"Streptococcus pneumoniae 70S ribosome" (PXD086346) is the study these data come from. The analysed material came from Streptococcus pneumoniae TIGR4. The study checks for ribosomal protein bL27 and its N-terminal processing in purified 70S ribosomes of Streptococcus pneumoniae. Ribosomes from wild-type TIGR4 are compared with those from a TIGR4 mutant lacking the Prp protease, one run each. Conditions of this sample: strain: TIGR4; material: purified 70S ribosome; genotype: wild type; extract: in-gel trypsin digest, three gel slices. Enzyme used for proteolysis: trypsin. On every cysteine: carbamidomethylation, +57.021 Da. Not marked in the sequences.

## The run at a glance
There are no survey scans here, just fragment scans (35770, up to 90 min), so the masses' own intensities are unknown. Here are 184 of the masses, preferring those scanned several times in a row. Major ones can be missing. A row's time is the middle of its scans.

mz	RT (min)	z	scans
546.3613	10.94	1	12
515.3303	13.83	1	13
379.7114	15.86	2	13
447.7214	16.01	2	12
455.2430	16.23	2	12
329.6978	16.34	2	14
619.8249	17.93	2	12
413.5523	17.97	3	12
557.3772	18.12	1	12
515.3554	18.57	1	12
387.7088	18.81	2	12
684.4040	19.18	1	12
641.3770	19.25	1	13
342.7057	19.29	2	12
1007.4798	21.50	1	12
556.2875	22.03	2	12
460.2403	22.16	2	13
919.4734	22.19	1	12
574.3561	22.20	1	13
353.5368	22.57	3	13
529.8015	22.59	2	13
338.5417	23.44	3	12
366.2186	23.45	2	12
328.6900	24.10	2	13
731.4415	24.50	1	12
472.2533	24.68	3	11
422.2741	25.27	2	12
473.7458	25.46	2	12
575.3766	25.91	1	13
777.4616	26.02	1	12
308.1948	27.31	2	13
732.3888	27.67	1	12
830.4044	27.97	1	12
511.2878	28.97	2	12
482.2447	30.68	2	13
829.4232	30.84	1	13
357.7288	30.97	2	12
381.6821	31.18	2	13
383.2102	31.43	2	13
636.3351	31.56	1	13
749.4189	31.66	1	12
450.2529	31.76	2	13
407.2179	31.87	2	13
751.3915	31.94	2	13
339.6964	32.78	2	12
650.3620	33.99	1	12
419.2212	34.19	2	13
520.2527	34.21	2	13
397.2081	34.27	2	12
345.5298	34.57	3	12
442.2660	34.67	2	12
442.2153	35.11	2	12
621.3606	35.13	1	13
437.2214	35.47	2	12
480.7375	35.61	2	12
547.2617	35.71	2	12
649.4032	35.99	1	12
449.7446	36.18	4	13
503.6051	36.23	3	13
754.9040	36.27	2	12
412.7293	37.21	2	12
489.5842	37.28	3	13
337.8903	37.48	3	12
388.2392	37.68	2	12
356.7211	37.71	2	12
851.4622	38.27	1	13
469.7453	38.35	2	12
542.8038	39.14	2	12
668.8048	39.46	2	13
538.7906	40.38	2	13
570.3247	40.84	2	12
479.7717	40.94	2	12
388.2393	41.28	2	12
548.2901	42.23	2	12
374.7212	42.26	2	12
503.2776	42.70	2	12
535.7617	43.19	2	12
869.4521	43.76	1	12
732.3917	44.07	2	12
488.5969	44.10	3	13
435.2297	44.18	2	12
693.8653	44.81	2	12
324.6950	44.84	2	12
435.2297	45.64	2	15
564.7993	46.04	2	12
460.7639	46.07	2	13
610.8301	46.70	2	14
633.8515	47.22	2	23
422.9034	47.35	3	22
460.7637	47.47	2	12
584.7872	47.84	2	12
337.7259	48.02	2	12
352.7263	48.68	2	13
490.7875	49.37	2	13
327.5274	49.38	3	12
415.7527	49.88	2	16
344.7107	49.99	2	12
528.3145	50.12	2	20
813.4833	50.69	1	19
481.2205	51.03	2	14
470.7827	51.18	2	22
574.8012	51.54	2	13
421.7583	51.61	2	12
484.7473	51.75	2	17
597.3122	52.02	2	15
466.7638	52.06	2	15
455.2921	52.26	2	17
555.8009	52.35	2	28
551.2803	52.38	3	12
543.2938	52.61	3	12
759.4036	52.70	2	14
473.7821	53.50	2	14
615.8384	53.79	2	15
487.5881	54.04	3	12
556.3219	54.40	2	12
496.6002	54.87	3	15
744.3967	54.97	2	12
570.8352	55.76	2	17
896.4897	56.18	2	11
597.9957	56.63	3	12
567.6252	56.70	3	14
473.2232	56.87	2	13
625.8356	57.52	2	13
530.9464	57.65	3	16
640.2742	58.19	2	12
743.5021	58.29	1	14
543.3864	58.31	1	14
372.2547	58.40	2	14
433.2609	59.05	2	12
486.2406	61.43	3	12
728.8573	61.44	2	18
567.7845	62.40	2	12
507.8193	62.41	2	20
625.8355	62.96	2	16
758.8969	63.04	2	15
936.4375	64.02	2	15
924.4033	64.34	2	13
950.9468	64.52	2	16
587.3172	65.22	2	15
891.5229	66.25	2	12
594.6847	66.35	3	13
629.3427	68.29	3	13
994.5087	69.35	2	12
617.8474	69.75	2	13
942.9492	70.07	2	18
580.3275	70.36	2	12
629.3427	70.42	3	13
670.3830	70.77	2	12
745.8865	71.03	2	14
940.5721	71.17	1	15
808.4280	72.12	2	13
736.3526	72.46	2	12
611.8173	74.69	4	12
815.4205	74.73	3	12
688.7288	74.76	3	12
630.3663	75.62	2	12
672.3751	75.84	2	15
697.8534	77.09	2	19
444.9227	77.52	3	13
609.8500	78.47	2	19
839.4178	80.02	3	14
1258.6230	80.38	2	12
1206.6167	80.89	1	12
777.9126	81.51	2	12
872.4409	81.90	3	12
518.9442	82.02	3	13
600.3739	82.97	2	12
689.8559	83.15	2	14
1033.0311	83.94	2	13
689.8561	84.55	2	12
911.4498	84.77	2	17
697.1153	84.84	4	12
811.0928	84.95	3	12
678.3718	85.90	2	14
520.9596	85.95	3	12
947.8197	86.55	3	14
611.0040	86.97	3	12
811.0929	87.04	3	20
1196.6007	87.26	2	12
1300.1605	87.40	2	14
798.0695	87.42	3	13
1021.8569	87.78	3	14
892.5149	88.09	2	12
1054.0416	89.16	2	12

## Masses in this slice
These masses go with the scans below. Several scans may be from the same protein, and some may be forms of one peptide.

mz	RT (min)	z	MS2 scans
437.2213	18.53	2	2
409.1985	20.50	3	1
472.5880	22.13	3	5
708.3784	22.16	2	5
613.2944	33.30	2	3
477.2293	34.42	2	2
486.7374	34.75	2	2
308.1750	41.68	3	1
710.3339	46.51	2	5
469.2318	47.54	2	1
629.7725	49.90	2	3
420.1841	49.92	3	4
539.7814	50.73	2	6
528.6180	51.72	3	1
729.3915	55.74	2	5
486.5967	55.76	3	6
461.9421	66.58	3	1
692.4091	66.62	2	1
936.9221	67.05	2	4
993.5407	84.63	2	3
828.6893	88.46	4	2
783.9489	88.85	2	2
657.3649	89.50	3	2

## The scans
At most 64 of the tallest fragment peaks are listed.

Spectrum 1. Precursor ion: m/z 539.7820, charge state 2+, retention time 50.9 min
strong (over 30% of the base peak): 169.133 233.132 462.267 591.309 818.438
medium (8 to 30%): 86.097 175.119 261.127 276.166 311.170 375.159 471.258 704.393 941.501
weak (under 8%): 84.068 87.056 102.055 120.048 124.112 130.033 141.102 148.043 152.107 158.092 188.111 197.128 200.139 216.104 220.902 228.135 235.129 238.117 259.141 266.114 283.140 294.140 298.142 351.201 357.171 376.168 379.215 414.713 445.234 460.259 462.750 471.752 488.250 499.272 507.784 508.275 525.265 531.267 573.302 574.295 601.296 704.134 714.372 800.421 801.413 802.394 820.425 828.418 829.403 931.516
Candidate: M(ox)INIESVTR, probability 99%
Protein: Septation ring formation regulator EzrA (ezrA, Q97RK0)
Assignments: immonium L/I (86.10) | immonium N (87.06) | immonium E (102.06) | a1 (120.05) | y1-NH3 (158.09) | y1 (175.12) | b2-CH4SO (197.13) | internal IN-CO (200.14) | internal IN (228.14) | a2 (233.13) | y2-NH3 (259.14) | b2 (261.13) | y2 (276.17) | b3-CH4SO (311.17) | a4 (460.26) | y4 (462.27) | b4 (488.25) | precursor-CH4SO^2+ (507.78) | precursor-NH3^2+ (531.27) | y5-H2O (573.30) | y5 (591.31) | y6 (704.39) | y7-H2O (800.42) | y7-NH3 (801.41) | y7 (818.44) | y8 (931.52)

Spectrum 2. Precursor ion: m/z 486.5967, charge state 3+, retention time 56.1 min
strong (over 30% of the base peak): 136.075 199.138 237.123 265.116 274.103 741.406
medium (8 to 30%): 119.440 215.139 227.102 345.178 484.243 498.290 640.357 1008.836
Candidate: TYLLPETAASHVR, probability 90%
Protein: Septation ring formation regulator EzrA (ezrA, Q97RK0)
Assignments: immonium Y (136.08) | internal PE (227.10) | a2 (237.12) | b2 (265.12) | y9^2+ (484.24) | y6 (640.36) | y7 (741.41)

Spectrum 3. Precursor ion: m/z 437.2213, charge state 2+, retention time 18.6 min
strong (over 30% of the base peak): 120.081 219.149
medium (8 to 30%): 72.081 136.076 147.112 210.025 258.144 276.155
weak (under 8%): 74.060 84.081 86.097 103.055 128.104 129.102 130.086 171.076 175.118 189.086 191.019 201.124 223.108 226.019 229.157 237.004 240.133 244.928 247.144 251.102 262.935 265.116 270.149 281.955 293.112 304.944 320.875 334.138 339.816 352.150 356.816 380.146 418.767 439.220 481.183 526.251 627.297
Candidate: FVTSYEK, probability 99%
Protein: Septation ring formation regulator EzrA (ezrA, Q97RK0)
Assignments: immonium V (72.08) | immonium T (74.06) | immonium K-NH3 (84.08) | immonium F (120.08) | y1-H2O (129.10) | y1-NH3 (130.09) | immonium Y (136.08) | y1 (147.11) | internal TS-H2O (171.08) | internal TS (189.09) | internal VT (201.12) | a2 (219.15) | internal SY-CO (223.11) | b2 (247.14) | internal SY (251.10) | y2-H2O (258.14) | internal YE-CO (265.12) | y2 (276.16) | internal YE (293.11) | internal TSY-H2O (334.14) | internal TSY (352.15) | internal SYE (380.15) | y3 (439.22) | y4 (526.25) | y5 (627.30)

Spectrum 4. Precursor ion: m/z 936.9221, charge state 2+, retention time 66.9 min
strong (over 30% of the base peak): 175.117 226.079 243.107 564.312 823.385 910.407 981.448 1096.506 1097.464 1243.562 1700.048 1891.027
Candidate: NQSSNVFDASSGDLFER, probability 90%
Protein: Protein-export membrane protein SecG (SP_0974, A0A0H2UPV5)
Assignments: y1 (175.12) | b2-NH3 (226.08) | b2 (243.11) | y4 (564.31) | y7 (823.39) | y8 (910.41) | y9 (981.45) | y10 (1096.51) | y11 (1243.56)

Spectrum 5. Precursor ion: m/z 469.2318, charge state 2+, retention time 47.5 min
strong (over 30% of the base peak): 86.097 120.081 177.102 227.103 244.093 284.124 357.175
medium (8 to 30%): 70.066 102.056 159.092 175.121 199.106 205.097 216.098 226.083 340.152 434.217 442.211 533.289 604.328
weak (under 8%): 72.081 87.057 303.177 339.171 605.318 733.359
Candidate: GFEAVMQR, probability 99%
Protein: Protein-export membrane protein SecG (SP_0974, A0A0H2UPV5)
Assignments: immonium V (72.08) | immonium E (102.06) | immonium F (120.08) | y1 (175.12) | a2 (177.10) | b2 (205.10) | y2 (303.18) | y3 (434.22) | y4 (533.29) | y5 (604.33) | y6 (733.36)

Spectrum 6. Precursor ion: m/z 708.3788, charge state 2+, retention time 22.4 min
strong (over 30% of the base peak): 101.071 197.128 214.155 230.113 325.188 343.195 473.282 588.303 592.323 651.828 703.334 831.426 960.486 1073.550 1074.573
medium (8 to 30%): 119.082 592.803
Candidate: LTQIEKDDINAR, probability 99%
Protein: Septation ring formation regulator EzrA (ezrA, Q97RK0)
Assignments: immonium Q (101.07) | b2-H2O (197.13) | internal TQ (230.11) | b3-H2O (325.19) | b3 (343.20) | y4 (473.28) | y5 (588.30) | y10-NH3^2+ (592.80) | y11^2+ (651.83) | y6 (703.33) | y7 (831.43) | y8 (960.49) | y9 (1073.55)

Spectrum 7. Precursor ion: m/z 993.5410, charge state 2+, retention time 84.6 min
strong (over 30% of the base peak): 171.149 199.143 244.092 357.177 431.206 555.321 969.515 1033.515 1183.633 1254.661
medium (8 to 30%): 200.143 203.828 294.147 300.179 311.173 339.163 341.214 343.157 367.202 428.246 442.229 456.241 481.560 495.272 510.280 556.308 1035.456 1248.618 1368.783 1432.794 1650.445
Candidate: VVENLLATLPTYLQHM(ox)K, probability 90%
Protein: Septation ring formation regulator EzrA (ezrA, Q97RK0)
Assignments: a2 (171.15) | b2 (199.14) | y2 (294.15) | internal ENL-H2O (339.16) | internal ENL (357.18) | y3 (431.21) | b4 (442.23) | internal VENL (456.24) | y8-CH4SO (969.52) | y8 (1033.52)

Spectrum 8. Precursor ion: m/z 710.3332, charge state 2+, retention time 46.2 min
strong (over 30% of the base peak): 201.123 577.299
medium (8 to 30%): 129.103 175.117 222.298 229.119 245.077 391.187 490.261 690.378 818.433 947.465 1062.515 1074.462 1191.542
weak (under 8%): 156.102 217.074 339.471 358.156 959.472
Candidate: DIEDEQISVSER, probability 99%
Protein: Septation ring formation regulator EzrA (ezrA, Q97RK0)
Assignments: y1 (175.12) | a2 (201.12) | b2 (229.12) | internal ED (245.08) | b3 (358.16) | y3 (391.19) | y4 (490.26) | y5 (577.30) | y6 (690.38) | y7 (818.43) | y8 (947.47) | y9 (1062.52) | y10 (1191.54)

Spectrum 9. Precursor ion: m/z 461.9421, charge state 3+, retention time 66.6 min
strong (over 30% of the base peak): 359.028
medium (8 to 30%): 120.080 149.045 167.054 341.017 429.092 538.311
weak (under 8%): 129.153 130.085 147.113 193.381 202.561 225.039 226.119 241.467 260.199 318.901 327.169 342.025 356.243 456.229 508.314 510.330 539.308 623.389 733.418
Candidate: RNLPGIPQTFLK, probability 90%
Protein: Septation ring formation regulator EzrA (ezrA, Q97RK0)
Assignments: immonium F (120.08) | y1-NH3 (130.09) | y1 (147.11) | y2 (260.20) | internal PQT (327.17) | a3 (356.24) | y4 (508.31) | b5 (538.31) | y6 (733.42)

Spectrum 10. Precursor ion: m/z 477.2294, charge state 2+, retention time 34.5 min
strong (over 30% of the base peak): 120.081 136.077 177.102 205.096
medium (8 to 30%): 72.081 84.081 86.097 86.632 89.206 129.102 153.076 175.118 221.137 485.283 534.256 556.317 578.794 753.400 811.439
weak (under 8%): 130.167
Candidate: GFEAVM(ox)QR, probability 90%
Protein: Protein-export membrane protein SecG (SP_0974, A0A0H2UPV5)
Assignments: immonium V (72.08) | immonium F (120.08) | y1 (175.12) | a2 (177.10) | b2 (205.10) | y4-CH4SO (485.28) | y5-CH4SO (556.32)

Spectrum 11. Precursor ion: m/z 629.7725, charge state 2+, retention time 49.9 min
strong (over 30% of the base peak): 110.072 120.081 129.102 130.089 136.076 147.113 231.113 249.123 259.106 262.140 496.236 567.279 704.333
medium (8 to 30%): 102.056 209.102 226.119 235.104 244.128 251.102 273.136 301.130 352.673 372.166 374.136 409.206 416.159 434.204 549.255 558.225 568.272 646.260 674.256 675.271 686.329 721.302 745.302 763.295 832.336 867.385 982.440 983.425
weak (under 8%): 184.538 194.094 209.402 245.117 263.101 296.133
Candidate: EFDYHASFDK, probability 99%
Protein: Septation ring formation regulator EzrA (ezrA, Q97RK0)
Assignments: a1 (102.06) | immonium H (110.07) | immonium F (120.08) | y1-H2O (129.10) | immonium Y (136.08) | y1 (147.11) | internal HA (209.10) | y2-H2O (244.13) | y2-NH3 (245.12) | a2 (249.12) | b2-H2O (259.11) | y2 (262.14) | internal FD (263.10) | internal YH-CO (273.14) | internal HAS (296.13) | internal YH (301.13) | y6^2+ (352.67) | internal YHA (372.17) | b3-H2O (374.14) | y3 (409.21) | internal DYH (416.16) | y7^2+ (434.20) | y4 (496.24) | y5 (567.28) | b5-H2O (674.26) | y6-H2O (686.33) | y6 (704.33) | b6-H2O (745.30) | b6 (763.30) | b7-H2O (832.34) | y7 (867.39) | y8 (982.44)

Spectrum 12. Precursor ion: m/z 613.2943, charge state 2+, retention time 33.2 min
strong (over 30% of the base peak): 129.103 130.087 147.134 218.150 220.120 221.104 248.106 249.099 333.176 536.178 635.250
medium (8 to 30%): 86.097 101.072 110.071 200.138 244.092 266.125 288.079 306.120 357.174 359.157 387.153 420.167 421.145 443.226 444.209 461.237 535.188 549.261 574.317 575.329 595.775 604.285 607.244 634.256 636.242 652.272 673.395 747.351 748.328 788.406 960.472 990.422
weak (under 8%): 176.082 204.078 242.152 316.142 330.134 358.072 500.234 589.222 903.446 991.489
Candidate: QHGDDVLQDAK, probability 99%
Protein: Uncharacterized protein (SP_2102, A0A0H2US49)
Assignments: immonium L/I (86.10) | a1 (101.07) | immonium H (110.07) | y1-H2O (129.10) | y1-NH3 (130.09) | y2-H2O (200.14) | y2 (218.15) | internal LQ (242.15) | internal QD (244.09) | b2-NH3 (249.10) | b2 (266.13) | b3-NH3 (306.12) | y3 (333.18) | internal GDDV (387.15) | b4-H2O (420.17) | b4-NH3 (421.15) | y4-H2O (443.23) | y4-NH3 (444.21) | y4 (461.24) | b5-H2O (535.19) | b5-NH3 (536.18) | y10^2+ (549.26) | y5 (574.32) | precursor-H2O^2+ (604.29) | b6-H2O (634.26) | b6-NH3 (635.25) | b6 (652.27) | y6 (673.40) | b7-H2O (747.35) | b7-NH3 (748.33) | y7 (788.41) | y8 (903.45) | y9 (960.47) | b9-H2O (990.42)

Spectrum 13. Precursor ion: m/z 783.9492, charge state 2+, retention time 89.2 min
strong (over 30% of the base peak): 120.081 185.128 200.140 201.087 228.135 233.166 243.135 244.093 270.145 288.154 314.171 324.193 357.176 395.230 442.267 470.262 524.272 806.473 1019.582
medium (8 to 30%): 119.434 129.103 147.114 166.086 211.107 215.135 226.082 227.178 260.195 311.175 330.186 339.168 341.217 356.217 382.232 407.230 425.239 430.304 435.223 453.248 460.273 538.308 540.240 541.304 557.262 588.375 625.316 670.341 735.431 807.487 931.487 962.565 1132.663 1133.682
Candidate: SSLFLGGVAFGTLGLK, probability 99%
Protein: Uncharacterized protein (SP_2102, A0A0H2US49)
Assignments: immonium F (120.08) | y1-H2O (129.10) | y1 (147.11) | internal LGG (228.14) | y2 (260.20) | b3-H2O (270.15) | b3 (288.15) | y8-NH3^2+ (395.23) | a4 (407.23) | y4 (430.30) | b4 (435.22) | y6 (588.38) | y7 (735.43) | y8 (806.47) | y10 (962.57) | y11 (1019.58) | y12 (1132.66)

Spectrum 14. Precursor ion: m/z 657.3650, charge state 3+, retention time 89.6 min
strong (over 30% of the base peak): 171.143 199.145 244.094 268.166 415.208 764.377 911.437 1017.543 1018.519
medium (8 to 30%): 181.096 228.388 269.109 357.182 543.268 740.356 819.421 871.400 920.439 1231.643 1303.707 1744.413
Candidate: VVENLLATLPTYLQHMK, probability 90%
Protein: Septation ring formation regulator EzrA (ezrA, Q97RK0)
Assignments: b2 (199.15) | y3 (415.21) | y4 (543.27) | y6 (819.42) | y10 (1231.64)

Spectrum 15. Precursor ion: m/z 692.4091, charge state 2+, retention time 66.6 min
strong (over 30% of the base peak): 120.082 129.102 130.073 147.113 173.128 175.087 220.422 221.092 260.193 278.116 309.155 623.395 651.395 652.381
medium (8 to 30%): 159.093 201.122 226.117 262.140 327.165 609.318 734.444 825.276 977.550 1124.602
Candidate: RNLPGIPQTFLK, probability 90%
Protein: Septation ring formation regulator EzrA (ezrA, Q97RK0)
Assignments: immonium F (120.08) | y1-H2O (129.10) | y1 (147.11) | y2 (260.19) | internal PQT-H2O (309.16) | internal PQT (327.17) | a6 (623.40) | b6 (651.40) | b9 (977.55) | b10 (1124.60)

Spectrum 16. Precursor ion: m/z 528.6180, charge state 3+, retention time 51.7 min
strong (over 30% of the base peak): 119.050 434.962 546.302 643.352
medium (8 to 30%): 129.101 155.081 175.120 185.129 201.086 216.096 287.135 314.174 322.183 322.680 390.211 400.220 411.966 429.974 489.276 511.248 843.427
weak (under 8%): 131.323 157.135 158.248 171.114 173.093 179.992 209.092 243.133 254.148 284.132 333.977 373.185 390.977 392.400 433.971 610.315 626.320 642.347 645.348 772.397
Candidate: ISQALEVAEPGVTNR, probability 99%
Protein: Septation ring formation regulator EzrA (ezrA, Q97RK0)
Assignments: internal PG (155.08) | internal AL-CO (157.14) | internal VA (171.11) | internal AE-CO (173.09) | y1 (175.12) | internal AL (185.13) | internal AE (201.09) | internal LE (243.13) | internal SQA (287.14) | internal ALE (314.17) | y6^2+ (322.18) | y3-NH3 (373.19) | y3 (390.21) | b4 (400.22) | y4 (489.28) | y5 (546.30) | y6-NH3 (626.32) | b6 (642.35) | y6 (643.35) | y7 (772.40) | y8 (843.43)

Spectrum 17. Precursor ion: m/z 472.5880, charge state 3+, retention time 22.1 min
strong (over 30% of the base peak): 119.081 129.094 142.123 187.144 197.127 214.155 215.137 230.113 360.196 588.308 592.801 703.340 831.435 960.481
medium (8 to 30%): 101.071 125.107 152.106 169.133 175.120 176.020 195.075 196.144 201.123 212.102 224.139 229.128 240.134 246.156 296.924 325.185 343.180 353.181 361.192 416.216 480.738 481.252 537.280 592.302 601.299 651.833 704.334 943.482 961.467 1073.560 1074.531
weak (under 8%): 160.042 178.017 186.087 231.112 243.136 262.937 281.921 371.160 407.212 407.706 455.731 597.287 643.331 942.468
Same neutral mass as scan 6, at another charge and at about the same time. The peaks in common include scan 6's y5, y6, y7, y8, y9 and y11^2+.
Candidate: LTQIEKDDINAR, probability 99%
Protein: Septation ring formation regulator EzrA (ezrA, Q97RK0)
Assignments: immonium Q (101.07) | y1 (175.12) | internal NA (186.09) | a2 (187.14) | b2-H2O (197.13) | internal TQ-H2O (212.10) | b2 (215.14) | y2-NH3 (229.13) | internal TQ (230.11) | y2 (246.16) | b3-H2O (325.19) | y3 (360.20) | y7-H2O^2+ (407.21) | y7-NH3^2+ (407.71) | y7^2+ (416.22) | y8^2+ (480.74) | y9^2+ (537.28) | y5 (588.31) | y10-H2O^2+ (592.30) | y10-NH3^2+ (592.80) | y11-NH3^2+ (643.33) | y11^2+ (651.83) | y6 (703.34) | y7 (831.44) | y8-H2O (942.47) | b8 (943.48) | y8 (960.48) | y9 (1073.56)

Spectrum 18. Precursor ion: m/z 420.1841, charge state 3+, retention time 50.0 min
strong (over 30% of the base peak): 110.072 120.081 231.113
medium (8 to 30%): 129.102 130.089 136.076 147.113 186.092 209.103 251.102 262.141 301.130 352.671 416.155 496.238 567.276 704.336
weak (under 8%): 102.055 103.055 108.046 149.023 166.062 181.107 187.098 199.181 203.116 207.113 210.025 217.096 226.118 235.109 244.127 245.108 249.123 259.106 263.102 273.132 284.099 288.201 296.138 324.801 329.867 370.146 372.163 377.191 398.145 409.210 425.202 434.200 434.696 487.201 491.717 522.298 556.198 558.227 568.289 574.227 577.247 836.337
The same neutral mass as scan 11, at another charge and at about the same time. Recurring here: that scan's y1, y2, y3, y4, y5, y6, y6^2+ and y7^2+.
Candidate: EFDYHASFDK, probability 99%
Protein: Septation ring formation regulator EzrA (ezrA, Q97RK0)
Assignments: a1 (102.06) | immonium H (110.07) | immonium F (120.08) | y1-H2O (129.10) | y1-NH3 (130.09) | immonium Y (136.08) | y1 (147.11) | internal HA-CO (181.11) | internal SF-CO (207.11) | internal HA (209.10) | internal SF-H2O (217.10) | internal SF (235.11) | y2-H2O (244.13) | a2 (249.12) | b2-H2O (259.11) | y2 (262.14) | internal FD (263.10) | internal YH-CO (273.13) | internal YH (301.13) | y6^2+ (352.67) | internal YHA (372.16) | y3 (409.21) | internal DYH (416.16) | y7-H2O^2+ (425.20) | y7^2+ (434.20) | y8^2+ (491.72) | y4 (496.24) | y5 (567.28) | y6 (704.34)

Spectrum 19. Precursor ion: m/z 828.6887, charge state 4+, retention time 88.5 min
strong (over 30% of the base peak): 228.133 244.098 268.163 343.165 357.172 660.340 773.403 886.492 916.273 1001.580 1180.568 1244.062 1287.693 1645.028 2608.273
Candidate: VVENLLATLPTYLQHM(ox)KENNTLLGEDIAR, probability 60%
Protein: Septation ring formation regulator EzrA (ezrA, Q97RK0), if the peptide is right
Assignments: y6 (660.34) | y7 (773.40) | y8 (886.49)

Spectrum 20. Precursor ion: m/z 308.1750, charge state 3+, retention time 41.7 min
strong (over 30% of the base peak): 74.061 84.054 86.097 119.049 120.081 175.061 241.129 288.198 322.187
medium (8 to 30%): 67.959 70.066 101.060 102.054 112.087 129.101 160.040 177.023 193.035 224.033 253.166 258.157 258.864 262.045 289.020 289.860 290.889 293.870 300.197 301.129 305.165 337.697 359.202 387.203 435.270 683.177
Candidate: TRETIRF, probability 95%
Protein: Septation ring formation regulator EzrA (ezrA, Q97RK0)
Assignments: a1 (74.06) | immonium L/I (86.10) | immonium E (102.05) | immonium R-NH3 (112.09) | immonium F (120.08) | b2-NH3 (241.13) | b2 (258.16) | y2-NH3 (305.17) | y2 (322.19) | a3 (359.20) | b3 (387.20) | y3 (435.27)

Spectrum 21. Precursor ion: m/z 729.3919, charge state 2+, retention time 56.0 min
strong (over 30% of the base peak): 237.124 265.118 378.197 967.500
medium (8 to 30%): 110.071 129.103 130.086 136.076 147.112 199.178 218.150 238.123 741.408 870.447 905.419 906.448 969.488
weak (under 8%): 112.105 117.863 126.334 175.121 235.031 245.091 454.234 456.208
Candidate: TYLLPETAASHVR, probability 99%
Protein: Septation ring formation regulator EzrA (ezrA, Q97RK0)
Assignments: immonium H (110.07) | immonium Y (136.08) | y1 (175.12) | a2 (237.12) | b2 (265.12) | b3 (378.20) | y7 (741.41) | y8 (870.45) | y9 (967.50)

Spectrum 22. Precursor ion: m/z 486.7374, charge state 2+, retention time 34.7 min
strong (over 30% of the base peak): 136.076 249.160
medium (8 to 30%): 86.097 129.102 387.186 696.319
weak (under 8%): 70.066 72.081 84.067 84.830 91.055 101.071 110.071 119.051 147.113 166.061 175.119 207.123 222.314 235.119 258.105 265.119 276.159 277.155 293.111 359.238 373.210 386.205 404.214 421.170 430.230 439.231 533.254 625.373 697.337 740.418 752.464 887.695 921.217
Candidate: YLYEQEK, probability 99%
Protein: Uncharacterized protein (SP_2102, A0A0H2US49)
Assignments: immonium L/I (86.10) | immonium Q (101.07) | y1-H2O (129.10) | immonium Y (136.08) | y1 (147.11) | a2 (249.16) | internal YE-CO (265.12) | b2 (277.16) | internal YE (293.11) | y3-H2O (386.21) | y3-NH3 (387.19) | y3 (404.21) | internal YEQ (421.17) | y4 (533.25) | y5 (696.32)

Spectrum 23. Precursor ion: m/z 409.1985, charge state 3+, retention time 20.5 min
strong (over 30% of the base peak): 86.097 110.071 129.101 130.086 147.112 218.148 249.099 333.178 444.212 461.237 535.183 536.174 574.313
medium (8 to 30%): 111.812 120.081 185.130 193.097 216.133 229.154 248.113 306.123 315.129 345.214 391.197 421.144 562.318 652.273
The same neutral mass as scan 12, at another charge, but 13 min earlier. The peaks in common include scan 12's b6, y2, y3, y4 and y5.
Candidate: QHGDDVLQDAK, probability 99%
Protein: Uncharacterized protein (SP_2102, A0A0H2US49)
Assignments: immonium L/I (86.10) | immonium H (110.07) | y1-H2O (129.10) | y1-NH3 (130.09) | y1 (147.11) | y2 (218.15) | b2-H2O (248.11) | b2-NH3 (249.10) | b3-NH3 (306.12) | internal QDA (315.13) | y3 (333.18) | b4-NH3 (421.14) | y4-NH3 (444.21) | y4 (461.24) | b5-H2O (535.18) | b5-NH3 (536.17) | y5 (574.31) | b6 (652.27)

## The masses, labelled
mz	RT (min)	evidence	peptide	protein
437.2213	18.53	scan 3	FVTSYEK	ezrA
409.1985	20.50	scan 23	QHGDDVLQDAK	Uncharacterized protein (A0A0H2US49)
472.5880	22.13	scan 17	LTQIEKDDINAR	ezrA
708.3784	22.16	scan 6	LTQIEKDDINAR	ezrA
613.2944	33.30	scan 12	QHGDDVLQDAK	Uncharacterized protein (A0A0H2US49)
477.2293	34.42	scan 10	GFEAVM(ox)QR	Protein-export membrane protein SecG (A0A0H2UPV5)
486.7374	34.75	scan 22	YLYEQEK	Uncharacterized protein (A0A0H2US49)
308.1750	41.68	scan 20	TRETIRF	ezrA
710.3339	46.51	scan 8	DIEDEQISVSER	ezrA
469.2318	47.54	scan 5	GFEAVMQR	Protein-export membrane protein SecG (A0A0H2UPV5)
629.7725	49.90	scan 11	EFDYHASFDK	ezrA
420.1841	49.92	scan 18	EFDYHASFDK	ezrA
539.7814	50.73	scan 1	M(ox)INIESVTR	ezrA
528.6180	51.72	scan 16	ISQALEVAEPGVTNR	ezrA
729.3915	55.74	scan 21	TYLLPETAASHVR	ezrA
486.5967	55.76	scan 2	TYLLPETAASHVR	ezrA
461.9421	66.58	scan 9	RNLPGIPQTFLK	ezrA
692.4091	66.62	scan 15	RNLPGIPQTFLK	ezrA
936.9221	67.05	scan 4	NQSSNVFDASSGDLFER	Protein-export membrane protein SecG (A0A0H2UPV5)
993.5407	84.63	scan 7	VVENLLATLPTYLQHM(ox)K	ezrA
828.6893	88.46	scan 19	VVENLLATLPTYLQHM(ox)KENNTLLGEDIAR (uncertain)	ezrA, if the peptide is right
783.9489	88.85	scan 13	SSLFLGGVAFGTLGLK	Uncharacterized protein (A0A0H2US49)
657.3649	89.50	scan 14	VVENLLATLPTYLQHMK	ezrA

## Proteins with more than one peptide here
- Scans 1, 2, 3, 6, 7, 8, 9, 11, 14, 15, 16, 17, 18, 20 and 21: 10 peptides of Septation ring formation regulator EzrA (ezrA, Q97RK0). These scans cover residues 311-327, 343-355, 398-421, 441-452, 472-480 and 537-575 of its 575 residues. Scan 19 may belong here too.
- Scans 4, 5 and 10: 2 peptides of Protein-export membrane protein SecG (SP_0974, A0A0H2UPV5). These scans cover residues 27-43 and 48-55 of its 77 residues.
- Scans 12, 13, 22 and 23: 3 peptides of Uncharacterized protein (SP_2102, A0A0H2US49). These scans cover residues 26-41 and 75-92 of its 103 residues.